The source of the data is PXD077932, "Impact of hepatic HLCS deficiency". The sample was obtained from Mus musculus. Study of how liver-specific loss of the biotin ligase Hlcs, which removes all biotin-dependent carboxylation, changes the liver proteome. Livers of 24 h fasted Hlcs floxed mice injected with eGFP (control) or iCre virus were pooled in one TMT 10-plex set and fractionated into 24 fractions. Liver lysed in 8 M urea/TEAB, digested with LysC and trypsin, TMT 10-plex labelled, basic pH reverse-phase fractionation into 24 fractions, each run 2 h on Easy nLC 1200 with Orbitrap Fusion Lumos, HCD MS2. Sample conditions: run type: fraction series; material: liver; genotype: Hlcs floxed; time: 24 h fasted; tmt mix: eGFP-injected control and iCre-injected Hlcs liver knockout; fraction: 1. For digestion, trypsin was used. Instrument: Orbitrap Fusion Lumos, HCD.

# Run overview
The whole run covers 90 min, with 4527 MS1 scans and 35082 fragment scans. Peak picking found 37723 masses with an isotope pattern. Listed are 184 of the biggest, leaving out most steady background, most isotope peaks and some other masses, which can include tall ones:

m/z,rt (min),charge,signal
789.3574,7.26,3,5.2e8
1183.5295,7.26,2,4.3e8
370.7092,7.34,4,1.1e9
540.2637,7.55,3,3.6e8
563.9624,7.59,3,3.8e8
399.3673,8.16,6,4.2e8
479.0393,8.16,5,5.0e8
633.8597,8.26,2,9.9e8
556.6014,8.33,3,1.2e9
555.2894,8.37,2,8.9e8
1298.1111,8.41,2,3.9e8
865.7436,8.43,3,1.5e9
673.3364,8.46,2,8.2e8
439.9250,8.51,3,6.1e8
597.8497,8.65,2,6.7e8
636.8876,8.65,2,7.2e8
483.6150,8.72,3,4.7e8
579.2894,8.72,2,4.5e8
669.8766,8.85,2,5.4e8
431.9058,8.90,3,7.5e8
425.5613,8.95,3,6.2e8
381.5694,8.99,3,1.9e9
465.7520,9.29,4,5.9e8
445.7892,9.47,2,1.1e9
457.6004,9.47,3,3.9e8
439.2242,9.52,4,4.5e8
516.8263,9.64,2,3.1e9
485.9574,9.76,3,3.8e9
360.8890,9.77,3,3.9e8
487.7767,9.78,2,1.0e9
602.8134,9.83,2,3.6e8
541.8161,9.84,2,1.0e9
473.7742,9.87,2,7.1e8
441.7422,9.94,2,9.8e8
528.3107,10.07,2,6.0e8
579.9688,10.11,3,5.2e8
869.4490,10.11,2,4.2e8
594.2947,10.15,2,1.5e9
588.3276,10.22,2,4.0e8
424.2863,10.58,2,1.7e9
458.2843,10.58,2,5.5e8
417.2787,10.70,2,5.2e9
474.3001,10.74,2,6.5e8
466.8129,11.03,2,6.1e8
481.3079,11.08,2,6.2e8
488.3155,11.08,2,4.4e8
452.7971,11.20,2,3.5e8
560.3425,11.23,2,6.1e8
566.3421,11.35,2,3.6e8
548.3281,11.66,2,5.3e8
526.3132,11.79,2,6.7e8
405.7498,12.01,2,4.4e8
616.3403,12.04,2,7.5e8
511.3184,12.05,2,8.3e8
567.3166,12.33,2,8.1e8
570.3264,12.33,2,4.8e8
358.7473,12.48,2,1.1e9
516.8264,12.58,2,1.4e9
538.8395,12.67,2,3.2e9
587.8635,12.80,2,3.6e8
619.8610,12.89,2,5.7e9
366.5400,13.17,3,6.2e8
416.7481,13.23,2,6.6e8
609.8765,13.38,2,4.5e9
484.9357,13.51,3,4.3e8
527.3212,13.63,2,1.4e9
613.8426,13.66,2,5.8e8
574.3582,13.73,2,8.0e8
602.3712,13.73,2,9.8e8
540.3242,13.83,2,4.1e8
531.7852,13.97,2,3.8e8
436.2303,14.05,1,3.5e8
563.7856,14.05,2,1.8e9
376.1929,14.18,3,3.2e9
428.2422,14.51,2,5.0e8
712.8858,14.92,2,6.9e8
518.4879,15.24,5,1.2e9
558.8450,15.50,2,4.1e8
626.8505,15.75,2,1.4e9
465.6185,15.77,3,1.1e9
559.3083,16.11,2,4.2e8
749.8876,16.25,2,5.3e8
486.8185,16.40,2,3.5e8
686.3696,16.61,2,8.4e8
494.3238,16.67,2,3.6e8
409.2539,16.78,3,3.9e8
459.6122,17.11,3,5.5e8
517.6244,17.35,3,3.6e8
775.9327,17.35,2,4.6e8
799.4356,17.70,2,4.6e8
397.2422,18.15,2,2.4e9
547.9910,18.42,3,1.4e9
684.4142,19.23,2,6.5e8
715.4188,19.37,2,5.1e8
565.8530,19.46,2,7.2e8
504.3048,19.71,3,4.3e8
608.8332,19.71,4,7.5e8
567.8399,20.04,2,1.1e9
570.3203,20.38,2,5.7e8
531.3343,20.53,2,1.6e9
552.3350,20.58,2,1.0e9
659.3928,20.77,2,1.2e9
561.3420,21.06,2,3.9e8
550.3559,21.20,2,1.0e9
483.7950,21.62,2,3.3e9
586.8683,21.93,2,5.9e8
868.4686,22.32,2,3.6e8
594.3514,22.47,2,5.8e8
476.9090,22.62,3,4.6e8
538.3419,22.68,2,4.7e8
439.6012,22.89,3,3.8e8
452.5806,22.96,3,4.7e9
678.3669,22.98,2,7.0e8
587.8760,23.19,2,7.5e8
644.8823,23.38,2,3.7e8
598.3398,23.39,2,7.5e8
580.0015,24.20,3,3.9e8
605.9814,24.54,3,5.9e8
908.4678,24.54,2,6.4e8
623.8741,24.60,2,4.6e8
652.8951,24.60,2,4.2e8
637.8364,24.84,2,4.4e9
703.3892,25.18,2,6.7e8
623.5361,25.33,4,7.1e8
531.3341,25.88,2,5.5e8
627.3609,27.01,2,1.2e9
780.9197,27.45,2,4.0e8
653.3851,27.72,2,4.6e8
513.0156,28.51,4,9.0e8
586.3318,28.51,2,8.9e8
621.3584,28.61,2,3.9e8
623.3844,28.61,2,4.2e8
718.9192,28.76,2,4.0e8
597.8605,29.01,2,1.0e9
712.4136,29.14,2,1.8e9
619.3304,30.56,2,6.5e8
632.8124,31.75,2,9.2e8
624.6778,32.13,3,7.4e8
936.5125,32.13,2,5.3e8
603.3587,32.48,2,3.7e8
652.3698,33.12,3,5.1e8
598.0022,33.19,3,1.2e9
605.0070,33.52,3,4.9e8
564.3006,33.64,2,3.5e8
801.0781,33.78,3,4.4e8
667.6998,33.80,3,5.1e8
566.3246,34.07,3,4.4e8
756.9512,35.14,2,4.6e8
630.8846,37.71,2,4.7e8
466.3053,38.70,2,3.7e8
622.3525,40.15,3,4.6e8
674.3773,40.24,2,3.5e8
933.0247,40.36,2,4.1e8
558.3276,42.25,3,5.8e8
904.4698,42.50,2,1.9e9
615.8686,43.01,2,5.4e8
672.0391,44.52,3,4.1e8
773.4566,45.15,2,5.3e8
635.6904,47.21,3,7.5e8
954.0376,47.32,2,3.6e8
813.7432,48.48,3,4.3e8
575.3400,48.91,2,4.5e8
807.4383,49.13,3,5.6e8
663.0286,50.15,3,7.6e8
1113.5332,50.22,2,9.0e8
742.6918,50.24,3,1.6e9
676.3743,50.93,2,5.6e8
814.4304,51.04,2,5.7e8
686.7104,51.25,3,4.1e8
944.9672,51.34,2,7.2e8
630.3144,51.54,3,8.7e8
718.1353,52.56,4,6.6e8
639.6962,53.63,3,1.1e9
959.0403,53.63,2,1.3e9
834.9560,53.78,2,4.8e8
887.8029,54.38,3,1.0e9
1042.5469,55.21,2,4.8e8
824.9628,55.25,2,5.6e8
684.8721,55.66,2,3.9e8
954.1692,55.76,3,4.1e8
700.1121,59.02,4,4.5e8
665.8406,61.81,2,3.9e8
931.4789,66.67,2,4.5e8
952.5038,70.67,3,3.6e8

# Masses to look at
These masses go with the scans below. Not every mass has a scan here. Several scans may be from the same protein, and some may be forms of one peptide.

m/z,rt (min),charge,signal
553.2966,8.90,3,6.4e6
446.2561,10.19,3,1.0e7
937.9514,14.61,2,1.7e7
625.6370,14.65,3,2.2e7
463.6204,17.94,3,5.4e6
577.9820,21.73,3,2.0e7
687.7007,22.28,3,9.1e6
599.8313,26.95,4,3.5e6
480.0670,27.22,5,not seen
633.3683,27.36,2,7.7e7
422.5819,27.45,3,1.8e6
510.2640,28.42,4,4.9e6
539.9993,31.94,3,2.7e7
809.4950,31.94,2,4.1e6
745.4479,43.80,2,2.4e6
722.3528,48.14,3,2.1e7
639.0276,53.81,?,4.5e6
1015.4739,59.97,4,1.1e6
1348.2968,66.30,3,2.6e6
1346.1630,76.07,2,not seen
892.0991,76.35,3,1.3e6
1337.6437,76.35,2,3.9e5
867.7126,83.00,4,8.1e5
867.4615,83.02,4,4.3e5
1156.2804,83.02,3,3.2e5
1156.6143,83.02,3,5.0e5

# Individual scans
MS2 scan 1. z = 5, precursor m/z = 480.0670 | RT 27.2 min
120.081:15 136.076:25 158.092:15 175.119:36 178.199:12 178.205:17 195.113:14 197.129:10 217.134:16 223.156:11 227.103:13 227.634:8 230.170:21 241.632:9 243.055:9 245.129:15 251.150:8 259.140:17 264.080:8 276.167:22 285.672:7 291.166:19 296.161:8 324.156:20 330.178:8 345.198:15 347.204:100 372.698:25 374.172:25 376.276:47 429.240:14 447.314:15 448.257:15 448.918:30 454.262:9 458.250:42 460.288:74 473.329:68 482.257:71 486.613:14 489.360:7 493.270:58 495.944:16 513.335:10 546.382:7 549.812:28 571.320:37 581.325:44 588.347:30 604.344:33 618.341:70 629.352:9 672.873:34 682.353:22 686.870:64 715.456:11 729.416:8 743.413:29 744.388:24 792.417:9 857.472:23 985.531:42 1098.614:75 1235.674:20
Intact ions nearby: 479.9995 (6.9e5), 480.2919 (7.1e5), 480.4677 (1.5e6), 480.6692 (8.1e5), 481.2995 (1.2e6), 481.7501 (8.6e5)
Fragment annotation: {"175.119": "y1", "276.167": "y2", "347.204": "y3", "460.288": "y4", "588.347": "y5", "345.198": "b1", "482.257": "b2", "241.632": "b2^2", "581.325": "b3", "291.166": "b3^2", "744.388": "b4", "372.698": "b4^2", "857.472": "b5", "429.240": "b5^2", "985.531": "b6", "493.270": "b6^2", "1098.614": "b7", "549.812": "b7^2", "1235.674": "b8", "618.341": "b8^2", "686.870": "b9^2", "458.250": "b9^3", "743.413": "b10^2", "495.944": "b10^3", "158.092": "y1-17", "259.140": "y2-17", "330.178": "y3-17", "571.320": "y5-17", "285.672": "y5-18^2", "454.262": "a2", "195.113": "int. PP", "223.156": "int. LH-28", "227.103": "int. PE", "251.150": "int. LH", "324.156": "int. PPE", "136.076": "Imm-Y", "230.170": "intact tag"}
Shortlist:
1. (+229.16)-DHVYLQLHHLPPEQLATR: almost certain

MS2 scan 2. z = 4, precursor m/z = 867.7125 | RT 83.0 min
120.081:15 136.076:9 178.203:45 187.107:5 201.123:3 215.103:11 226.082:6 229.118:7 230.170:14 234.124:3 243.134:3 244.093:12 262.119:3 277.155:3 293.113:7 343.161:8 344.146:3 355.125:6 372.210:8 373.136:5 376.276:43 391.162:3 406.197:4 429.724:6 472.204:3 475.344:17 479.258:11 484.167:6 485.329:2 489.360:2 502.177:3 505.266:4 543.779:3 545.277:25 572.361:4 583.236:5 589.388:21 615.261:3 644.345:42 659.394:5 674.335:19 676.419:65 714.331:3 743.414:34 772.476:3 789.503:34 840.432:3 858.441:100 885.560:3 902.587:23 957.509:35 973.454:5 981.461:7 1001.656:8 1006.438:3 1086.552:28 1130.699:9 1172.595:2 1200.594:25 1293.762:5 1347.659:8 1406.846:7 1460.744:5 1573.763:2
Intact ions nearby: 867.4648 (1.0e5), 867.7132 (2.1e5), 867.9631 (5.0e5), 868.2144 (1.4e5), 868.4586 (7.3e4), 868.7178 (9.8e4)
Fragment annotation: {"376.276": "y1", "475.344": "y2", "589.388": "y3", "676.419": "y4", "789.503": "y5", "902.587": "y6", "1001.656": "y7", "1130.699": "y8", "1293.762": "y9", "1406.846": "y10", "545.277": "b3", "644.345": "b4", "743.414": "b5", "858.441": "b6", "957.509": "b7", "1086.552": "b8", "1200.594": "b9", "1347.659": "b10", "1460.744": "b11", "572.361": "y3-17", "659.394": "y4-17", "772.476": "y5-17", "885.560": "y6-17", "840.432": "b6-18", "1172.595": "a9", "187.107": "int. DV-28", "201.123": "int. IS", "215.103": "int. DV", "226.082": "int. EN-18", "229.118": "int. VE", "234.124": "int. NF-28", "243.134": "int. LE", "244.093": "int. EN", "262.119": "int. NF", "277.155": "int. LY", "293.113": "int. YE", "343.161": "int. VEN", "344.146": "int. EDV", "355.125": "int. EEN-18", "373.136": "int. EEN", "391.162": "int. ENF", "406.197": "int. LYE", "472.204": "int. ENEV", "502.177": "int. EENE", "505.266": "int. EVLY", "120.081": "Imm-F", "136.076": "Imm-Y", "230.170": "intact tag"}
Shortlist:
1. (+229.16)-AEDVVDVENFLEENEVLYEVLISNVK(+229.16) at M+1: almost certain

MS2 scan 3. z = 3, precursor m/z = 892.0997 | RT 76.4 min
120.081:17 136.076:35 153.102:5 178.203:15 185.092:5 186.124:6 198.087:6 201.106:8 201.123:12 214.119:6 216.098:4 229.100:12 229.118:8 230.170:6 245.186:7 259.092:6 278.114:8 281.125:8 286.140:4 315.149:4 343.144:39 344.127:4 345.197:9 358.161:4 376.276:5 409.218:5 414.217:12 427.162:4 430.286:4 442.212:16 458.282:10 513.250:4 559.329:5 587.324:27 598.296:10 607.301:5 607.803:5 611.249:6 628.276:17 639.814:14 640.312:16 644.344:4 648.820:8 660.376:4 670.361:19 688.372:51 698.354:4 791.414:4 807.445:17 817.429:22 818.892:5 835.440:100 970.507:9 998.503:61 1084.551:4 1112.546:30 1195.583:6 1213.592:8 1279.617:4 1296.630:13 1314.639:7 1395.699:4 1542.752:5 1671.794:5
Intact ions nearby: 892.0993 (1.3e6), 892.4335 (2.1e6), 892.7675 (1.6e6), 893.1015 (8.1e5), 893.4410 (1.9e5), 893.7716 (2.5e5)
Fragment annotation: {"245.186": "y2", "345.197": "b1", "458.282": "b2", "587.324": "b3", "688.372": "b4", "835.440": "b5", "998.503": "b6", "1112.546": "b7", "1213.592": "b8", "1314.639": "b9", "1542.752": "b11", "1671.794": "b12", "670.361": "b4-18", "817.429": "b5-18", "1195.583": "b8-18", "1296.630": "b9-18", "1395.699": "b10-18", "430.286": "a2", "559.329": "a3", "660.376": "a4", "807.445": "a5", "970.507": "a6", "1084.551": "a7", "186.124": "int. NV-28", "198.087": "int. NT-18", "201.106": "int. MP-28", "201.123": "int. TV", "214.119": "int. NV", "216.098": "int. NT", "229.100": "int. MP", "229.118": "int. VE", "259.092": "int. EE", "278.114": "int. YN", "286.140": "int. VAD", "343.144": "int. PMN", "358.161": "int. VEE", "442.212": "int. PMNV", "513.250": "int. PMNVA", "628.276": "int. PMNVAD", "120.081": "Imm-F", "136.076": "Imm-Y", "230.170": "intact tag"}
Shortlist:
1. (+229.16)-DIETFYNTTVEEMPMNVADLI: almost certain

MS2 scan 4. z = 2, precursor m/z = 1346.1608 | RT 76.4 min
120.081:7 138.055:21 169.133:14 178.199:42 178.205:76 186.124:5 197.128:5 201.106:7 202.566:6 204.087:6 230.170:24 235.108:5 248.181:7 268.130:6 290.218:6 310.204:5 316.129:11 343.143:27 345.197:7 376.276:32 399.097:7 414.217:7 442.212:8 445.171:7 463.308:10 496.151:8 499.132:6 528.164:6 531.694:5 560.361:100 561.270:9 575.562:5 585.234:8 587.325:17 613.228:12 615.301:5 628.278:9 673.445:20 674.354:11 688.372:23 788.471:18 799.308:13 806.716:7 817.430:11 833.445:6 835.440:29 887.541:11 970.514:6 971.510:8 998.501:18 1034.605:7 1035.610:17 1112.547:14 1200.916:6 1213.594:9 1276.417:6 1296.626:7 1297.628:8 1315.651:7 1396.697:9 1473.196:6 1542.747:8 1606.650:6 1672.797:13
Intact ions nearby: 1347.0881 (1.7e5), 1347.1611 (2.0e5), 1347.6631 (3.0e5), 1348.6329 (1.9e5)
Fragment annotation: {"345.197": "b1", "587.325": "b3", "688.372": "b4", "835.440": "b5", "998.501": "b6", "1112.547": "b7", "1213.594": "b8", "1542.747": "b11", "817.430": "b5-18", "1296.626": "b9-18", "970.514": "a6", "120.081": "Imm-F", "230.170": "intact tag", "971.510": "a6 iso1", "1297.628": "b9-18 iso1"}
Shortlist:
1. (+229.16)-DIETFYNTTVEEM(+15.99)PMNVADLI at M+1: about even
2. (+229.16)-DIETFYNTTVEEMPM(+15.99)NVADLI at M+1: less likely
Too few site-determining ions to place the modification firmly.

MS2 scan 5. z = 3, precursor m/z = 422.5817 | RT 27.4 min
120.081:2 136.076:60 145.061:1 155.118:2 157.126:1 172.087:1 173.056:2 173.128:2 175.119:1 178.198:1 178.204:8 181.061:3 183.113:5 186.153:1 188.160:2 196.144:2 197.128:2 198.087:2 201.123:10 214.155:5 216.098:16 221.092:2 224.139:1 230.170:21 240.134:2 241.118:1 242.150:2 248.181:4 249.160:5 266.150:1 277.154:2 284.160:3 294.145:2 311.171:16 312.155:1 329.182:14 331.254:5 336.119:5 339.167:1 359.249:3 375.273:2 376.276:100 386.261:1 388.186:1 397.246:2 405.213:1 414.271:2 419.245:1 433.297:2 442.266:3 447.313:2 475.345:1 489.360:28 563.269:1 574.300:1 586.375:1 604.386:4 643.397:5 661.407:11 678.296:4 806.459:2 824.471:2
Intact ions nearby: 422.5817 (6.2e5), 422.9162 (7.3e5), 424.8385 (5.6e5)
Fragment annotation: {"376.276": "y1", "489.360": "y2", "604.386": "y3", "661.407": "y4", "824.471": "y5", "201.123": "b2", "329.182": "b3", "442.266": "b4", "359.249": "y1-17", "586.375": "y3-18", "643.397": "y4-18", "806.459": "y5-18", "183.113": "b2-18", "311.171": "b3-18", "312.155": "b3-17", "173.128": "a2", "414.271": "a4", "145.061": "int. GD-28", "173.056": "int. GD", "198.087": "int. SQ-18", "214.155": "int. QL-28", "216.098": "int. SQ", "221.092": "int. YG", "242.150": "int. QL", "249.160": "int. LY-28", "277.154": "int. LY", "336.119": "int. YGD", "405.213": "int. QLY", "136.076": "Imm-Y", "230.170": "intact tag"}
Shortlist:
1. ISQLYGDLK(+229.16): almost certain

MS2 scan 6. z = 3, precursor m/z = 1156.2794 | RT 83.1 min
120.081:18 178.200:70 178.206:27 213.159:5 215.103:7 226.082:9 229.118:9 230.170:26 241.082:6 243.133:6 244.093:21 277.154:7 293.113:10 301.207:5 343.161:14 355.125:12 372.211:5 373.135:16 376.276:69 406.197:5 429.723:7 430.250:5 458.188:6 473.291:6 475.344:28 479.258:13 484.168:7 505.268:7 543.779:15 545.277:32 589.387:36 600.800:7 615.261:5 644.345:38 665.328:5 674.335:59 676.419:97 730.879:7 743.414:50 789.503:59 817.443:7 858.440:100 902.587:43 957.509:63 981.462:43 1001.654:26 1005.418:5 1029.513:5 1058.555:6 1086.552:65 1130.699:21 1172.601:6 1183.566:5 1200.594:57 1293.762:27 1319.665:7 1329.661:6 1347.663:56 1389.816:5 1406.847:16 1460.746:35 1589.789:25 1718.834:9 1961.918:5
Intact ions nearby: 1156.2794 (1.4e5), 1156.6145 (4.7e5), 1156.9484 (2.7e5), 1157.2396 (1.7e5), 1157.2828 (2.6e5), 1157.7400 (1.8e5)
Fragment annotation: {"376.276": "y1", "475.344": "y2", "589.387": "y3", "676.419": "y4", "789.503": "y5", "902.587": "y6", "1001.654": "y7", "1130.699": "y8", "1293.762": "y9", "1406.847": "y10", "301.207": "b1", "430.250": "b2", "545.277": "b3", "644.345": "b4", "743.414": "b5", "858.440": "b6", "957.509": "b7", "1086.552": "b8", "1200.594": "b9", "1347.663": "b10", "1460.746": "b11", "1589.789": "b12", "1718.834": "b13", "1961.918": "b15", "1389.816": "y10-17", "1183.566": "b9-17", "1329.661": "b10-18", "1058.555": "a8", "1172.601": "a9", "1319.665": "a10", "213.159": "int. VL", "215.103": "int. DV", "226.082": "int. EN-18", "229.118": "int. VE", "243.133": "int. LE", "244.093": "int. EN", "277.154": "int. LY", "293.113": "int. YE", "343.161": "int. VEN", "355.125": "int. EEN-18", "373.135": "int. EEN", "406.197": "int. LYE", "458.188": "int. DVEN", "505.268": "int. EVLY", "120.081": "Imm-F", "230.170": "intact tag"}
Shortlist:
1. (+229.16)-AEDVVDVENFLEENEVLYEVLISNVK(+229.16): almost certain

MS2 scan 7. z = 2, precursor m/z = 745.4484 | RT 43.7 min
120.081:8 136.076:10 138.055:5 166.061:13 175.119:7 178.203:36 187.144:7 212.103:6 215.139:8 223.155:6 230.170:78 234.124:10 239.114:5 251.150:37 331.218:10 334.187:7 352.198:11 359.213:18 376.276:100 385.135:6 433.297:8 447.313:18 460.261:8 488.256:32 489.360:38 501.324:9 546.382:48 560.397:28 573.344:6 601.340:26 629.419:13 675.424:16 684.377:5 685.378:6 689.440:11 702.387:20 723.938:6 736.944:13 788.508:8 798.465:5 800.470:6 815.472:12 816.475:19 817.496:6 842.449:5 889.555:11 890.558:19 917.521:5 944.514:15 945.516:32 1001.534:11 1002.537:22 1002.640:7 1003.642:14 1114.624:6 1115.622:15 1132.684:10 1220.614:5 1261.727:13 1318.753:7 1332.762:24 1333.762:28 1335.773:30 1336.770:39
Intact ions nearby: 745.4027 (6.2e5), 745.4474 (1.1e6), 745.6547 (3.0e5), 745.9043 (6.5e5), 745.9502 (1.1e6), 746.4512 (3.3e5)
Fragment annotation: {"376.276": "y1", "489.360": "y2", "546.382": "y3", "675.424": "y4", "788.508": "y5", "889.555": "y6", "1002.640": "y7", "359.213": "b1", "488.256": "b2", "601.340": "b3", "702.387": "b4", "815.472": "b5", "944.514": "b6", "1001.534": "b7", "1114.624": "b8", "684.377": "b4-18", "331.218": "a1", "460.261": "a2", "573.344": "a3", "230.170": "intact tag"}
Shortlist:
1. (+229.16)-EELTLEGIK(+229.16): almost certain

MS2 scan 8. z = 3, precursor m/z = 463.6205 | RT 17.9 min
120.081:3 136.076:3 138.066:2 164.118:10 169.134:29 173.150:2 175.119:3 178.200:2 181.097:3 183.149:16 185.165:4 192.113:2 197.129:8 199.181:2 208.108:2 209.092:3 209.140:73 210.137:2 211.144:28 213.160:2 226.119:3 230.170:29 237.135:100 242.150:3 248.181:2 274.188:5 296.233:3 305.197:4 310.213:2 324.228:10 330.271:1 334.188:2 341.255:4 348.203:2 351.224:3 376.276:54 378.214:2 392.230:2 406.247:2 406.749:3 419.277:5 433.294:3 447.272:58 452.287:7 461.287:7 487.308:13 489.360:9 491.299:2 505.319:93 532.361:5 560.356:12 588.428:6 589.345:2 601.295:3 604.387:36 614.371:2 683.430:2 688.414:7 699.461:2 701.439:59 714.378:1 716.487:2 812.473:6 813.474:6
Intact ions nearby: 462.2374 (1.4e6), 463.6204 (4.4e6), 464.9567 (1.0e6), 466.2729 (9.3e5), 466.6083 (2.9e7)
Fragment annotation: {"376.276": "y1", "505.319": "y2", "604.387": "y3", "701.439": "y4", "351.224": "y4^2", "237.135": "b2", "334.188": "b3", "447.272": "b4", "560.356": "b5", "688.414": "b6", "487.308": "y2-18", "683.430": "y4-18", "812.473": "y5-17", "406.247": "y5-18^2", "209.140": "a2", "419.277": "a4", "532.361": "a5", "169.134": "int. VP-28", "183.149": "int. PL-28", "197.129": "int. VP", "211.144": "int. PL", "226.119": "int. QP", "242.150": "int. IQ", "310.213": "int. VPL", "324.228": "int. PLI", "452.287": "int. PLIQ", "230.170": "intact tag", "813.474": "y5-17 iso1"}
Shortlist:
1. HVPLIQPVEK(+229.16): almost certain

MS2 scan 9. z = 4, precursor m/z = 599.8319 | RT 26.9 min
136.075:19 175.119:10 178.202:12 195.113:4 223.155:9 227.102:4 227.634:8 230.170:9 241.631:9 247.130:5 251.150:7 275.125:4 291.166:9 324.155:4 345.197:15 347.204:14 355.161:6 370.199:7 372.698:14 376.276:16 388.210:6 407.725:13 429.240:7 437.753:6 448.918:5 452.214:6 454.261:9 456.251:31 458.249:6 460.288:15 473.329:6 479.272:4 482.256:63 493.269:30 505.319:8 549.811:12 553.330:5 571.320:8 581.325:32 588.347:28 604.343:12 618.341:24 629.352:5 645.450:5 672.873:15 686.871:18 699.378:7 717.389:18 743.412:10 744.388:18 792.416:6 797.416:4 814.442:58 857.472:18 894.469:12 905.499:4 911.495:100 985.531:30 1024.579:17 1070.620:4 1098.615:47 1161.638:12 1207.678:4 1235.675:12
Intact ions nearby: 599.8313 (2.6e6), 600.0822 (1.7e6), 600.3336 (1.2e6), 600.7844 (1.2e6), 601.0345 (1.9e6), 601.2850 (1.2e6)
Same neutral mass as scan 1, at another charge and at about the same time. Recurring here: that scan's b8^2, b9^2, b9^3, b10^2, y1, y3, y4 and y5.
Fragment annotation: {"175.119": "y1", "347.204": "y3", "460.288": "y4", "588.347": "y5", "717.389": "y6", "814.442": "y7", "407.725": "y7^2", "911.495": "y8", "456.251": "y8^2", "1024.579": "y9", "1161.638": "y10", "345.197": "b1", "482.256": "b2", "241.631": "b2^2", "581.325": "b3", "291.166": "b3^2", "744.388": "b4", "372.698": "b4^2", "857.472": "b5", "429.240": "b5^2", "985.531": "b6", "493.269": "b6^2", "1098.615": "b7", "549.811": "b7^2", "1235.675": "b8", "618.341": "b8^2", "686.871": "b9^2", "458.249": "b9^3", "743.412": "b10^2", "571.320": "y5-17", "699.378": "y6-18", "797.416": "y7-17", "894.469": "y8-17", "454.261": "a2", "553.330": "a3", "1070.620": "a7", "1207.678": "a8", "195.113": "int. PP", "223.155": "int. LH-28", "227.102": "int. PE", "247.130": "int. HH-28", "251.150": "int. LH", "275.125": "int. HH", "324.155": "int. PPE", "355.161": "int. PEQ", "388.210": "int. LHH", "452.214": "int. PPEQ", "136.075": "Imm-Y", "230.170": "intact tag"}
Shortlist:
1. (+229.16)-DHVYLQLHHLPPEQLATR: almost certain

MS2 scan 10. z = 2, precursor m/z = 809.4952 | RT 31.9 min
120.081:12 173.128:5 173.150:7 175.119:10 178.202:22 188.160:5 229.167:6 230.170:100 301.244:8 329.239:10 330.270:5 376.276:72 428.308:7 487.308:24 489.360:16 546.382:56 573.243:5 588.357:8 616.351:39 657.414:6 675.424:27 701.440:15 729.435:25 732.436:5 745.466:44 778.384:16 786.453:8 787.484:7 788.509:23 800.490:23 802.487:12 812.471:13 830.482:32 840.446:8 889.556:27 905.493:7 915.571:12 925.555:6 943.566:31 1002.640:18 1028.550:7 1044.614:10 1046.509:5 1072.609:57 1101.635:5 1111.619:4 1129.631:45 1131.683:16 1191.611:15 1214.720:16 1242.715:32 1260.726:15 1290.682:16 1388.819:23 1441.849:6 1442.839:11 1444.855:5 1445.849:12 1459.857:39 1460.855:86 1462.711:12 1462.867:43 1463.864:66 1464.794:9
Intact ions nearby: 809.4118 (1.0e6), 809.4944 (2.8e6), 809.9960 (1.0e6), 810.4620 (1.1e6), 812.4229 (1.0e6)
Relative to scan 7, this peptide measures about 128.09 Da heavier. The peaks in common include that scan's y1, y2, y3, y4, y5, y6 and y7. Moved by the same mass: scan 7's b1 to 487.308 (b2 here), b2 to 616.351 (b3 here), b3 to 729.435 (b4 here), b4 to 830.482 (b5 here), b5 to 943.566 (b6 here).
Fragment annotation: {"376.276": "y1", "489.360": "y2", "546.382": "y3", "675.424": "y4", "788.509": "y5", "889.556": "y6", "1002.640": "y7", "1131.683": "y8", "1260.726": "y9", "487.308": "b2", "616.351": "b3", "729.435": "b4", "830.482": "b5", "943.566": "b6", "1072.609": "b7", "1129.631": "b8", "1242.715": "b9", "657.414": "y4-18", "812.471": "b5-18", "925.555": "b6-18", "1111.619": "b8-18", "330.270": "a1", "588.357": "a3", "701.440": "a4", "802.487": "a5", "915.571": "a6", "1044.614": "a7", "1101.635": "a8", "1214.720": "a9", "800.490": "p-18^2", "230.170": "intact tag"}
Shortlist:
1. K(+229.16)EELTLEGIK(+229.16): more likely than not
2. (+229.16)-KEELTLEGIK(+229.16): less likely
Too few site-determining ions to place the modification firmly.

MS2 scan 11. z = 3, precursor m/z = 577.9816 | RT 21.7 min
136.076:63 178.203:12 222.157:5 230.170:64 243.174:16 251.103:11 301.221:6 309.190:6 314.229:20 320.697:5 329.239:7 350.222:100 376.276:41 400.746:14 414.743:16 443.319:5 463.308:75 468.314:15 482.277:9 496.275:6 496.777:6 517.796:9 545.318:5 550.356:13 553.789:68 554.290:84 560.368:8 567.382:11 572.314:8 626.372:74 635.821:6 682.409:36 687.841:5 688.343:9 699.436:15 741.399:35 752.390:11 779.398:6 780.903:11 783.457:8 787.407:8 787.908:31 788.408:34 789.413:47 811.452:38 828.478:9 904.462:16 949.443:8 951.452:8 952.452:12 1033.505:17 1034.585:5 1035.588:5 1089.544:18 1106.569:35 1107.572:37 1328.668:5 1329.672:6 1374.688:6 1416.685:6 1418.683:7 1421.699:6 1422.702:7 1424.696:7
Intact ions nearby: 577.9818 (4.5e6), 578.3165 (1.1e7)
Fragment annotation: {"376.276": "y1", "463.308": "y2", "626.372": "y3", "741.399": "y4", "904.462": "y5", "1033.505": "y6", "329.239": "b1", "243.174": "b2^2", "699.436": "b4", "350.222": "b4^2", "828.478": "b5", "414.743": "b5^2", "496.275": "b6^2", "1106.569": "b7", "553.789": "b7^2", "468.314": "b2-17", "567.382": "b3-17", "682.409": "b4-17", "811.452": "b5-17", "1089.544": "b7-17", "251.103": "int. YS", "136.076": "Imm-Y", "230.170": "intact tag", "496.777": "b6^2 iso1", "554.290": "b7^2 iso1", "1107.572": "b7 iso1"}
Shortlist:
1. (+229.16)-VRVDEYDYSK(+229.16): almost certain

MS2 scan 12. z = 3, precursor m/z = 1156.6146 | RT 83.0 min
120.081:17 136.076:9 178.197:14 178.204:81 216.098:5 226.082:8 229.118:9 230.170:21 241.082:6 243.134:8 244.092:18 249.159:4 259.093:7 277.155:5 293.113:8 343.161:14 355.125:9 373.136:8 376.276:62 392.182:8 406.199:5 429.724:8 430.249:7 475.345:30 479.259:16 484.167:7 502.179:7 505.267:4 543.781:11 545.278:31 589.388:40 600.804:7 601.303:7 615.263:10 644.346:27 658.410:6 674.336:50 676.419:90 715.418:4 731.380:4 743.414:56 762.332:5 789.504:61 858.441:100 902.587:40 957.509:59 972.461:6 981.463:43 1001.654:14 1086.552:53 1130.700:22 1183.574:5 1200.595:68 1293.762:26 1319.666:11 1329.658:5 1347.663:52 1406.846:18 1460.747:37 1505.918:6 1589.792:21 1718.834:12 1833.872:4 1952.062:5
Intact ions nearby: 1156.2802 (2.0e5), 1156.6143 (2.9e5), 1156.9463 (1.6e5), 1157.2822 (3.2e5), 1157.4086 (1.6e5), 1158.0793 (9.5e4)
Fragment annotation: {"376.276": "y1", "475.345": "y2", "589.388": "y3", "676.419": "y4", "789.504": "y5", "902.587": "y6", "1001.654": "y7", "1130.700": "y8", "1293.762": "y9", "1406.846": "y10", "1505.918": "y11", "430.249": "b2", "545.278": "b3", "644.346": "b4", "743.414": "b5", "858.441": "b6", "957.509": "b7", "1086.552": "b8", "1200.595": "b9", "1347.663": "b10", "1460.747": "b11", "1589.792": "b12", "1718.834": "b13", "658.410": "y4-18", "1183.574": "b9-17", "1329.658": "b10-18", "715.418": "a5", "1319.666": "a10", "216.098": "int. EN-28", "226.082": "int. EN-18", "229.118": "int. VE", "241.082": "int. EE-18", "243.134": "int. LE", "244.092": "int. EN", "249.159": "int. LY-28", "259.093": "int. EE", "277.155": "int. LY", "293.113": "int. YE", "343.161": "int. VEN", "355.125": "int. EEN-18", "373.136": "int. EEN", "392.182": "int. YEV", "406.199": "int. LYE", "502.179": "int. EENE", "505.267": "int. EVLY", "120.081": "Imm-F", "136.076": "Imm-Y", "230.170": "intact tag"}
Shortlist:
1. (+229.16)-AEDVVDVENFLEENEVLYEVLISNVK(+229.16) at M+1: almost certain

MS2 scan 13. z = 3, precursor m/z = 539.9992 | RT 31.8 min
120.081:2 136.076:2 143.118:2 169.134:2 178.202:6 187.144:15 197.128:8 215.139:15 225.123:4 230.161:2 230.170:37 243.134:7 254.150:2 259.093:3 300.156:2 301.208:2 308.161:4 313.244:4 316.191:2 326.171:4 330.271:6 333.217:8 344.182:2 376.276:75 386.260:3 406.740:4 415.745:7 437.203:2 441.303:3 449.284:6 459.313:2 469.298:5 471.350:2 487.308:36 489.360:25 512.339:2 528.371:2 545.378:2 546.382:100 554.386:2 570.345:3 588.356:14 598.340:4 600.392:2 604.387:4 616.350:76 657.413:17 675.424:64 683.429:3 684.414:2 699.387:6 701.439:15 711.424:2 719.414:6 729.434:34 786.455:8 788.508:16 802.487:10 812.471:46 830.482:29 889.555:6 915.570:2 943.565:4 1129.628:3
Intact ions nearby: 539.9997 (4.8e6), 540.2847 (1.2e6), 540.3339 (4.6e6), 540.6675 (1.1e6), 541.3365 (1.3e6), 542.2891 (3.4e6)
Against scan 7, this peptide measures about 128.09 Da heavier. Recurring here: that scan's y1, y2, y3, y4, y5 and y6. Moved by the same mass: scan 7's b1 to 487.308 (b2 here), b2 to 616.350 (b3 here), b3 to 729.434 (b4 here), b4 to 830.482 (b5 here), b5 to 943.565 (b6 here).
Fragment annotation: {"376.276": "y1", "489.360": "y2", "546.382": "y3", "675.424": "y4", "788.508": "y5", "889.555": "y6", "487.308": "b2", "616.350": "b3", "729.434": "b4", "830.482": "b5", "415.745": "b5^2", "943.565": "b6", "1129.628": "b8", "471.350": "y2-18", "528.371": "y3-18", "657.413": "y4-18", "469.298": "b2-18", "598.340": "b3-18", "711.424": "b4-18", "812.471": "b5-18", "406.740": "b5-18^2", "330.271": "a1", "459.313": "a2", "588.356": "a3", "701.439": "a4", "802.487": "a5", "915.570": "a6", "187.144": "int. LT-28", "197.128": "int. LT-18", "215.139": "int. LT", "225.123": "int. EL-18", "243.134": "int. EL", "259.093": "int. EE", "300.156": "int. LEG", "326.171": "int. ELT-18", "344.182": "int. ELT", "230.170": "intact tag"}
Shortlist:
1. K(+229.16)EELTLEGIK(+229.16): almost certain

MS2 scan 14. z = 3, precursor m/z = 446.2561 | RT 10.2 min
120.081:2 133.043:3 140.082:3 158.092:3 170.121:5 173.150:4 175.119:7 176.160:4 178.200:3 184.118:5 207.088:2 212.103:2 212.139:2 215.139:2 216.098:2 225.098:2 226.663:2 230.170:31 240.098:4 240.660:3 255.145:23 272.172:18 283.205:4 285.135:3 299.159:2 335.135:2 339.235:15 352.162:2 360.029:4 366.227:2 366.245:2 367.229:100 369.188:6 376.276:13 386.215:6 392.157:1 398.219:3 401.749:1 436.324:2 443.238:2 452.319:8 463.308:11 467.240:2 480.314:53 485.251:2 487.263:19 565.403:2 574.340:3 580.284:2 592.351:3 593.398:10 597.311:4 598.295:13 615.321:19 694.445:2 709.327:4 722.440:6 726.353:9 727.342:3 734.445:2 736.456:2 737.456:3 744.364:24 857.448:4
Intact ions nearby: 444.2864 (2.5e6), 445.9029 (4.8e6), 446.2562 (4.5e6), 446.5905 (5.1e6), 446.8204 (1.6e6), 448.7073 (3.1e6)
Fragment annotation: {"175.119": "y1", "272.172": "y2", "386.215": "y3", "487.263": "y4", "615.321": "y5", "744.364": "y6", "857.448": "y7", "367.229": "b1", "184.118": "b1^2", "480.314": "b2", "240.660": "b2^2", "593.398": "b3", "722.440": "b4", "158.092": "y1-17", "255.145": "y2-17", "369.188": "y3-17", "597.311": "y5-18", "598.295": "y5-17", "299.159": "y5-18^2", "726.353": "y6-18", "727.342": "y6-17", "339.235": "a1", "452.319": "a2", "565.403": "a3", "694.445": "a4", "212.103": "int. NP", "216.098": "int. TN", "230.170": "intact tag"}
Shortlist:
1. (+229.16)-HLLEQTNPR: almost certain

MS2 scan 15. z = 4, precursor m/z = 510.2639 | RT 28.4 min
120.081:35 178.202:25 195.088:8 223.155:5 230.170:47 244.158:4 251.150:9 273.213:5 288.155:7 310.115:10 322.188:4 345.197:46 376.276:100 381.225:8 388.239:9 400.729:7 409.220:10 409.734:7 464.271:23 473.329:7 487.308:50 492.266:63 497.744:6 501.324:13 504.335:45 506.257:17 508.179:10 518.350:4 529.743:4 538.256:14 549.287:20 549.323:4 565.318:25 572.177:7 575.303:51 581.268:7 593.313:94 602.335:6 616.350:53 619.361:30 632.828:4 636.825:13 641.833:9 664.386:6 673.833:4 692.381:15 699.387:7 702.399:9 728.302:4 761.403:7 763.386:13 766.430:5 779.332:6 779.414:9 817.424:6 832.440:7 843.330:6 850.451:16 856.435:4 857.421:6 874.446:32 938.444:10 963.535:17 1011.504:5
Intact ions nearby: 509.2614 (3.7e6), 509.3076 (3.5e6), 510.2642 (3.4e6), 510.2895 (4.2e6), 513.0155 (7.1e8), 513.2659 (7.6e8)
Fragment annotation: {"376.276": "y1", "504.335": "y2", "619.361": "y3", "938.444": "y6", "538.256": "y7^2", "673.833": "y10^2", "345.197": "b1", "492.266": "b2", "593.313": "b3", "692.381": "b4", "779.414": "b5", "850.451": "b6", "963.535": "b7", "636.825": "b10^2", "487.308": "y2-17", "244.158": "y2-17^2", "602.335": "y3-17", "702.399": "y4-64", "817.424": "y5-64", "874.446": "y6-64", "1011.504": "y7-64", "506.257": "y7-64^2", "529.743": "y7-17^2", "641.833": "y10-64^2", "575.303": "b3-18", "761.403": "b5-18", "832.440": "b6-18", "464.271": "a2", "565.318": "a3", "664.386": "a4", "195.088": "int. HG", "223.155": "int. LH-28", "251.150": "int. LH", "288.155": "int. TVS", "310.115": "int. HGD", "322.188": "int. ALH", "409.220": "int. SALH", "120.081": "Imm-F", "230.170": "intact tag"}
Shortlist:
1. (+229.16)-DFTVSALHGDM(+15.99)DQK(+229.16): almost certain

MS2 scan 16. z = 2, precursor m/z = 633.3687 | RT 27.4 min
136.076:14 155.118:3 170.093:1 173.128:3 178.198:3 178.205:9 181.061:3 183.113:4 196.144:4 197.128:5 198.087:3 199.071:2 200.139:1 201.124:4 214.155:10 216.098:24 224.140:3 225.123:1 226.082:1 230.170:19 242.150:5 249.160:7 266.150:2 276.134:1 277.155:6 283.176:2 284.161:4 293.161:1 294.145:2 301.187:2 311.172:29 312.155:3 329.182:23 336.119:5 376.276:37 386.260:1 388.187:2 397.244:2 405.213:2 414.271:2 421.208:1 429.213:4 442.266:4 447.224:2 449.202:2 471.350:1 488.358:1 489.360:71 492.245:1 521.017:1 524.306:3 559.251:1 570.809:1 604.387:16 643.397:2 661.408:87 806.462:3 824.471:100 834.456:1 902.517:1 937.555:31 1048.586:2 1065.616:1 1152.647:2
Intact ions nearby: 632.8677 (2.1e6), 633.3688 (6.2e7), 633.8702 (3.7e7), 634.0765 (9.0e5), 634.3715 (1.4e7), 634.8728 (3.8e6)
Same neutral mass as scan 5, at another charge and at about the same time. Shared peaks include scan 5's b2, b3, b4, y1, y2, y3, y4 and y5.
Fragment annotation: {"376.276": "y1", "489.360": "y2", "604.387": "y3", "661.408": "y4", "824.471": "y5", "937.555": "y6", "1065.616": "y7", "1152.647": "y8", "201.124": "b2", "329.182": "b3", "442.266": "b4", "471.350": "y2-18", "643.397": "y4-18", "806.462": "y5-18", "1048.586": "y7-17", "524.306": "y7-18^2", "183.113": "b2-18", "311.172": "b3-18", "312.155": "b3-17", "173.128": "a2", "301.187": "a3", "414.271": "a4", "198.087": "int. SQ-18", "214.155": "int. QL-28", "216.098": "int. SQ", "242.150": "int. QL", "249.160": "int. LY-28", "277.155": "int. LY", "336.119": "int. YGD", "405.213": "int. QLY", "449.202": "int. LYGD", "492.245": "int. SQLY", "136.076": "Imm-Y", "230.170": "intact tag"}
Shortlist:
1. ISQLYGDLK(+229.16): almost certain

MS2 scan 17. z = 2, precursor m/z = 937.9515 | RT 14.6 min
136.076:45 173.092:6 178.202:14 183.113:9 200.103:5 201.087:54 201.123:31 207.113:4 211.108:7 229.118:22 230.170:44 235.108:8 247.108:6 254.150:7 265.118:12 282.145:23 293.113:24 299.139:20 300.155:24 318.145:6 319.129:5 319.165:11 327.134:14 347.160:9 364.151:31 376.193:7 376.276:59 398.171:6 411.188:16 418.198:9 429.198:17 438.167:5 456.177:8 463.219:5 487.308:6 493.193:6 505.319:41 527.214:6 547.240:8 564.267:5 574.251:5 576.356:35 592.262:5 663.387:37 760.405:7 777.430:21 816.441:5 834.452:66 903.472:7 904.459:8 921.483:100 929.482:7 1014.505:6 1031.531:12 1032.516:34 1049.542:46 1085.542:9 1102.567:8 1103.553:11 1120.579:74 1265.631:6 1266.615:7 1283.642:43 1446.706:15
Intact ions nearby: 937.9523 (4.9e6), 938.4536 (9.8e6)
Fragment annotation: {"376.276": "y1", "505.319": "y2", "576.356": "y3", "663.387": "y4", "777.430": "y5", "834.452": "y6", "921.483": "y7", "1049.542": "y8", "1120.579": "y9", "1283.642": "y10", "1446.706": "y11", "229.118": "b2", "300.155": "b3", "429.198": "b4", "592.262": "b5", "487.308": "y2-18", "760.405": "y5-17", "816.441": "y6-18", "903.472": "y7-18", "904.459": "y7-17", "1031.531": "y8-18", "1032.516": "y8-17", "1102.567": "y9-18", "1103.553": "y9-17", "1265.631": "y10-18", "1266.615": "y10-17", "211.108": "b2-18", "282.145": "b3-18", "411.188": "b4-18", "574.251": "b5-18", "201.123": "a2", "564.267": "a5", "173.092": "int. AE-28", "200.103": "int. AQ", "201.087": "int. AE", "207.113": "int. YA-28", "235.108": "int. YA", "265.118": "int. EY-28", "293.113": "int. EY", "299.139": "int. YY-28", "327.134": "int. YY", "364.151": "int. AEY", "398.171": "int. YYA", "438.167": "int. EYY-18", "456.177": "int. EYY", "463.219": "int. VAEY", "527.214": "int. AEYY", "136.076": "Imm-Y", "230.170": "intact tag"}
Shortlist:
1. EVAEYYAQSGNSAEK(+229.16): almost certain

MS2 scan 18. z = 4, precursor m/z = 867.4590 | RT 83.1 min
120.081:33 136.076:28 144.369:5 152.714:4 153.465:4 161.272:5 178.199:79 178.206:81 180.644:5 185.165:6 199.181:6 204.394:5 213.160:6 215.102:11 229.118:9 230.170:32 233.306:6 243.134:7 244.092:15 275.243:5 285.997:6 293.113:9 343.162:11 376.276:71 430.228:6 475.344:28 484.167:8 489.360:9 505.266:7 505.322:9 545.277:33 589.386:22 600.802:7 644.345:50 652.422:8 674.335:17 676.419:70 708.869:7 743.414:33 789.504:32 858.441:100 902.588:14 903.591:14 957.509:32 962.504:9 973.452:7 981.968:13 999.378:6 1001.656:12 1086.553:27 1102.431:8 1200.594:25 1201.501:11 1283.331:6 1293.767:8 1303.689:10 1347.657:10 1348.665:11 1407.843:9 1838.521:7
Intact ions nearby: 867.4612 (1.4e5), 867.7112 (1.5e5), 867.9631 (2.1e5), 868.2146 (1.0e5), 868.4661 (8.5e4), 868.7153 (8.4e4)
The same neutral mass as scan 6, in a different charge state and at about the same time. Shared peaks include that scan's y1, y2, y3, y4, y5, y6, y7 and y9.
Fragment annotation: {"376.276": "y1", "475.344": "y2", "589.386": "y3", "676.419": "y4", "789.504": "y5", "902.588": "y6", "1001.656": "y7", "1293.767": "y9", "545.277": "b3", "644.345": "b4", "743.414": "b5", "858.441": "b6", "957.509": "b7", "1086.553": "b8", "1200.594": "b9", "1347.657": "b10", "185.165": "int. VL-28", "213.160": "int. VL", "215.102": "int. DV", "229.118": "int. VE", "243.134": "int. LE", "244.092": "int. EN", "293.113": "int. YE", "343.162": "int. VEN", "505.266": "int. EVLY", "120.081": "Imm-F", "136.076": "Imm-Y", "230.170": "intact tag", "903.591": "y6 iso1", "1348.665": "b10 iso1"}
Shortlist:
1. (+229.16)-AEDVVDVENFLEENEVLYEVLISNVK(+229.16): almost certain

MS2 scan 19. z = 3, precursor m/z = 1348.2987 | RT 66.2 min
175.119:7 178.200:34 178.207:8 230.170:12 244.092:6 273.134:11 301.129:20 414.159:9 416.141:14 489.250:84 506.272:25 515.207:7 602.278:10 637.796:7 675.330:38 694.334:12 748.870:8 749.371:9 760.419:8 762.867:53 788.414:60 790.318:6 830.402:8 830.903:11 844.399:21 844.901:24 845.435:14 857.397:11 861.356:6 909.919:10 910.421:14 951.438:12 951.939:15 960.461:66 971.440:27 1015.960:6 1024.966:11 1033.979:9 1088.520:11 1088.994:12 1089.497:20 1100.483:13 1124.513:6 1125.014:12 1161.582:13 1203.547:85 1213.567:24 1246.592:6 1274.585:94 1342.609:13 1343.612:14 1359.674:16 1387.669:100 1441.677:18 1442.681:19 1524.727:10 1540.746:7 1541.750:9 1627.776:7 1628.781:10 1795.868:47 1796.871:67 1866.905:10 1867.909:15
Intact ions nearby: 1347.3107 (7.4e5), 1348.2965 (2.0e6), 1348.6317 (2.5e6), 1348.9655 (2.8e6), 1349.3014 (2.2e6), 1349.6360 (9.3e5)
Fragment annotation: {"175.119": "y1", "506.272": "y4", "694.334": "y6", "857.397": "y7", "971.440": "y8", "1100.483": "y9", "1213.567": "y10", "1342.609": "y11", "1441.677": "y12", "1540.746": "y13", "1627.776": "y14", "1795.868": "y16", "1866.905": "y17", "489.250": "b3", "675.330": "b4", "788.414": "b5", "845.435": "b6", "960.461": "b7", "1088.520": "b8", "1203.547": "b9", "1274.585": "b10", "1387.669": "b11", "1524.727": "b12", "762.867": "b12^2", "844.399": "b13^2", "909.919": "b14^2", "1024.966": "b16^2", "1088.994": "b17^2", "1124.513": "b18^2", "951.438": "b15-18^2", "1015.960": "b16-18^2", "760.419": "a5", "1246.592": "a10", "1359.674": "a11", "244.092": "int. DQ", "273.134": "int. HY-28", "301.129": "int. HY", "416.141": "int. GDQD", "230.170": "intact tag", "844.901": "b13^2 iso1", "910.421": "b14^2 iso1", "951.939": "b15-18^2 iso1", "1089.497": "b17^2 iso1", "1125.014": "b18^2 iso1", "1343.612": "y11 iso1", "1442.681": "y12 iso1", "1541.750": "y13 iso1", "1628.781": "y14 iso1", "1796.871": "y16 iso1", "1867.909": "y17 iso1"}
Shortlist:
1. (+229.16)-GSDWLGDQDAIHYMTEQAPASVVELENYGMPFSR: almost certain

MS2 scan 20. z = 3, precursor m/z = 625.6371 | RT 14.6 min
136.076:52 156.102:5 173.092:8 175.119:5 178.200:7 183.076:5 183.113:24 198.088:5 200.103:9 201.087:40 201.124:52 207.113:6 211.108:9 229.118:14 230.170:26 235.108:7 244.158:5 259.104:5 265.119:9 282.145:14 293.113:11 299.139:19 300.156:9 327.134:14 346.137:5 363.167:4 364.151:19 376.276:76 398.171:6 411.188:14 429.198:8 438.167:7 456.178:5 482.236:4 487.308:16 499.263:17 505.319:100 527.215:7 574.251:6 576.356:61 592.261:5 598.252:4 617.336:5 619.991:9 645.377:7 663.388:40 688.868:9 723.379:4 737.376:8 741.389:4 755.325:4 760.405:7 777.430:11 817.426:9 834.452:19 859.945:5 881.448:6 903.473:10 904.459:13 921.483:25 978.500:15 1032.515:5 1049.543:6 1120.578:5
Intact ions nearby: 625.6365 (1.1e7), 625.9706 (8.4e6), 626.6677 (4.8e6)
Same neutral mass as scan 17, at another charge and at about the same time. Recurring here: scan 17's y2, y3, y4, y5, y6, y7, y8 and y9.
Fragment annotation: {"376.276": "y1", "505.319": "y2", "576.356": "y3", "663.388": "y4", "777.430": "y5", "834.452": "y6", "921.483": "y7", "1049.543": "y8", "1120.578": "y9", "229.118": "b2", "300.156": "b3", "429.198": "b4", "592.261": "b5", "755.325": "b6", "487.308": "y2-18", "244.158": "y2-18^2", "645.377": "y4-18", "760.405": "y5-17", "817.426": "y6-17", "903.473": "y7-18", "904.459": "y7-17", "1032.515": "y8-17", "211.108": "b2-18", "282.145": "b3-18", "411.188": "b4-18", "574.251": "b5-18", "201.124": "a2", "173.092": "int. AE-28", "183.076": "int. AE-18", "200.103": "int. AQ", "201.087": "int. AE", "207.113": "int. YA-28", "235.108": "int. YA", "259.104": "int. SGN", "265.119": "int. EY-28", "293.113": "int. EY", "299.139": "int. YY-28", "327.134": "int. YY", "346.137": "int. SGNS", "363.167": "int. YAQ", "364.151": "int. AEY", "398.171": "int. YYA", "438.167": "int. EYY-18", "456.178": "int. EYY", "527.215": "int. AEYY", "136.076": "Imm-Y", "230.170": "intact tag"}
Shortlist:
1. EVAEYYAQSGNSAEK(+229.16): almost certain

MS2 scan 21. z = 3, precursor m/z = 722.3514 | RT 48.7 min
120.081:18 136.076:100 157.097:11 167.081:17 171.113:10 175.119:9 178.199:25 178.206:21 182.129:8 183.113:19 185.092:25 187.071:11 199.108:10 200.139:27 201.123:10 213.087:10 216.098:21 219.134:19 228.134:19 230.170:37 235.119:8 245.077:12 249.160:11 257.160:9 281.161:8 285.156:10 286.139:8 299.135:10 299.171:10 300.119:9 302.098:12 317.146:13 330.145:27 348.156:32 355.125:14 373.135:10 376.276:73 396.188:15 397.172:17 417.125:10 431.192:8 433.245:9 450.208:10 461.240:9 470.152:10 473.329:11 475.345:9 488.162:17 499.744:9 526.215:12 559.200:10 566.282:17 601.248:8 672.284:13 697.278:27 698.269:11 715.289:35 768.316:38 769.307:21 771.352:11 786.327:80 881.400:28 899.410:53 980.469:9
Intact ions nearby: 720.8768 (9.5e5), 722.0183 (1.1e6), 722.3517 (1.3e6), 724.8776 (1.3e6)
Fragment annotation: none
Shortlist: unassigned

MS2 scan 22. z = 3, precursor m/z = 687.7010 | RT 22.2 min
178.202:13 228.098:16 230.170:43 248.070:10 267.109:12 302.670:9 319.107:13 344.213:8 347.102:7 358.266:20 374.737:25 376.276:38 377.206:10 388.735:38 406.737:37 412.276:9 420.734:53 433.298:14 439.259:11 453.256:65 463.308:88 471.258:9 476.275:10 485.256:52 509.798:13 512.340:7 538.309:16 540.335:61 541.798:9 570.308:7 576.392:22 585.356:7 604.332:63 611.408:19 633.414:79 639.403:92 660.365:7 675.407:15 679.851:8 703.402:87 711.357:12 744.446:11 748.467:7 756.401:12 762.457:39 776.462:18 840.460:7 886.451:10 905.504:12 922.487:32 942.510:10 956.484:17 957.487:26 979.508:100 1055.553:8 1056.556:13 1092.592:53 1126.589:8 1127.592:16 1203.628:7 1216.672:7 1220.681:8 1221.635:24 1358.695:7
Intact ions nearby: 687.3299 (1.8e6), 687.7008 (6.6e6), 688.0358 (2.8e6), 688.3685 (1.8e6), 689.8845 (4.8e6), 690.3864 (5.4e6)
Fragment annotation: {"376.276": "y1", "463.308": "y2", "576.392": "y3", "633.414": "y4", "762.457": "y5", "922.487": "y6", "979.508": "y7", "1092.592": "y8", "1221.635": "y9", "1358.695": "y10", "679.851": "y10^2", "377.206": "b1", "476.275": "b2", "604.332": "b3", "703.402": "b4", "840.460": "b5", "420.734": "b5^2", "485.256": "b6^2", "541.798": "b7^2", "570.308": "b8^2", "358.266": "y1-18", "744.446": "y5-18", "1203.628": "y9-18", "412.276": "b2-64", "540.335": "b3-64", "639.403": "b4-64", "776.462": "b5-64", "905.504": "b6-64", "675.407": "a4", "267.109": "int. HE", "347.102": "int. GC(+57.02)E", "230.170": "intact tag"}
Shortlist:
1. (+229.16)-M(+15.99)VQVHELGC(+57.02)EGISK(+229.16): almost certain

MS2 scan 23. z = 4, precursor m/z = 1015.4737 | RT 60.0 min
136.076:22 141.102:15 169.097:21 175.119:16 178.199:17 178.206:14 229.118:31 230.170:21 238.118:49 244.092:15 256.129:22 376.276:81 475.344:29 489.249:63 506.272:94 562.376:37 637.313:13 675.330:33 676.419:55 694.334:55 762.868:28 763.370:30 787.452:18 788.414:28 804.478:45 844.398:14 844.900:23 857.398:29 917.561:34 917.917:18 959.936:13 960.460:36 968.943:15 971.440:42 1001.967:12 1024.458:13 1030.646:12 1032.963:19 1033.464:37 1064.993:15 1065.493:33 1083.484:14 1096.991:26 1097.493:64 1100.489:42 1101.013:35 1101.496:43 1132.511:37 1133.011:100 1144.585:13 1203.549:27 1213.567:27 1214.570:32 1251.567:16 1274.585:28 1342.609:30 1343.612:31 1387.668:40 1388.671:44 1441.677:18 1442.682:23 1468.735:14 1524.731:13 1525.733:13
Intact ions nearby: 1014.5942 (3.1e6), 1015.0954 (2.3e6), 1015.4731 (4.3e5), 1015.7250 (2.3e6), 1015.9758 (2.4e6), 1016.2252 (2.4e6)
Compared with scan 19, this peptide measures about 15.99 Da heavier. Shared peaks include scan 19's y4, y6, y7, y8, y9, y10, y11 and y12. Moved by the same mass, divided by the ion's charge: scan 19's b14^2 to 917.917, b16^2 to 1032.963, b17^2 to 1096.991, b18^2 to 1132.511.
Fragment annotation: {"175.119": "y1", "506.272": "y4", "637.313": "y5", "694.334": "y6", "857.398": "y7", "971.440": "y8", "1100.489": "y9", "1213.567": "y10", "1342.609": "y11", "1441.677": "y12", "489.249": "b3", "675.330": "b4", "788.414": "b5", "960.460": "b7", "1203.549": "b9", "1274.585": "b10", "1387.668": "b11", "1524.731": "b12", "762.868": "b12^2", "844.398": "b13^2", "917.917": "b14^2", "1032.963": "b16^2", "1096.991": "b17^2", "1132.511": "b18^2", "959.936": "b15-17^2", "1024.458": "b16-17^2", "1251.567": "b21-17^2", "141.102": "int. AP-28", "169.097": "int. AP", "229.118": "int. VE", "238.118": "int. PAS-18", "244.092": "int. DQ", "256.129": "int. PAS", "136.076": "Imm-Y", "230.170": "intact tag", "763.370": "b12^2 iso1", "844.900": "b13^2 iso1", "1033.464": "b16^2 iso1", "1097.493": "b17^2 iso1", "1101.496": "y9 iso1", "1214.570": "y10 iso1", "1343.612": "y11 iso1", "1388.671": "b11 iso1", "1442.682": "y12 iso1", "1525.733": "b12 iso1"}
Shortlist:
1. (+229.16)-GSDWLGDQDAIHYM(+15.99)TEQAPASVVELENYGMPFSR: almost certain

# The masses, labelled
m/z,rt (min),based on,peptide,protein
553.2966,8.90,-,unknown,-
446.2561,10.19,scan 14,(+229.16)-HLLEQTNPR,Mri1
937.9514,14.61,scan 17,EVAEYYAQSGNSAEK(+229.16),Acad11
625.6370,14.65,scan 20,EVAEYYAQSGNSAEK(+229.16),Acad11
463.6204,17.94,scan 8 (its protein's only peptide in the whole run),HVPLIQPVEK(+229.16),Fetub (rests on one peptide)
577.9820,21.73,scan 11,(+229.16)-VRVDEYDYSK(+229.16),Sdha
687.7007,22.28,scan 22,(+229.16)-M(+15.99)VQVHELGC(+57.02)EGISK(+229.16),Sec23a
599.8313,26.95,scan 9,(+229.16)-DHVYLQLHHLPPEQLATR,Sdha
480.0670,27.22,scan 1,(+229.16)-DHVYLQLHHLPPEQLATR,Sdha
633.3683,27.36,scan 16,ISQLYGDLK(+229.16),Sdha
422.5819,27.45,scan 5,ISQLYGDLK(+229.16),Sdha
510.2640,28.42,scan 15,(+229.16)-DFTVSALHGDM(+15.99)DQK(+229.16),Eif4a2
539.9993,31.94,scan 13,K(+229.16)EELTLEGIK(+229.16),Eif4a2
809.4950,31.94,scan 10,K(+229.16)EELTLEGIK(+229.16) (site uncertain),Eif4a2
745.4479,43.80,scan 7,(+229.16)-EELTLEGIK(+229.16),Eif4a2
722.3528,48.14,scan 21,unknown,-
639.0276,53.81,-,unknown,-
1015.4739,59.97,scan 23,(+229.16)-GSDWLGDQDAIHYM(+15.99)TEQAPASVVELENYGMPFSR,Sdha
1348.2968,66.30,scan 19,(+229.16)-GSDWLGDQDAIHYMTEQAPASVVELENYGMPFSR,Sdha
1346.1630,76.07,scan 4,(+229.16)-DIETFYNTTVEEM(+15.99)PMNVADLI at M+1 (only a guess),"Eif4a2, if the peptide is right"
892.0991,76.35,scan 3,(+229.16)-DIETFYNTTVEEMPMNVADLI,Eif4a2
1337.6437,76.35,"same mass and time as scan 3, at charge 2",(+229.16)-DIETFYNTTVEEMPMNVADLI,Eif4a2
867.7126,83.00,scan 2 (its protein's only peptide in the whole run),(+229.16)-AEDVVDVENFLEENEVLYEVLISNVK(+229.16) at M+1,Cpb1 (rests on one peptide)
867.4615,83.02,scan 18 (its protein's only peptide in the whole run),(+229.16)-AEDVVDVENFLEENEVLYEVLISNVK(+229.16),Cpb1 (rests on one peptide)
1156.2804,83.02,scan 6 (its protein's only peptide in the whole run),(+229.16)-AEDVVDVENFLEENEVLYEVLISNVK(+229.16),Cpb1 (rests on one peptide)
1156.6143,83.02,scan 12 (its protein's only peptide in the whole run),(+229.16)-AEDVVDVENFLEENEVLYEVLISNVK(+229.16) at M+1,Cpb1 (rests on one peptide)

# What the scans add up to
- Scans 1, 5, 9, 11, 16, 19 and 23: 4 peptides of Succinate dehydrogenase [ubiquinone] flavoprotein subunit, mitochondrial (Sdha, Q8K2B3). These scans cover residues 129-162, 362-379, 539-547 and 599-608 of its 664 residues.
- Scans 3, 7, 10, 13 and 15: 4 peptides of Eukaryotic initiation factor 4A-II (Eif4a2, P10630). These scans cover residues 239-248, 297-310 and 387-407 of its 407 residues. Scan 4 may belong here too.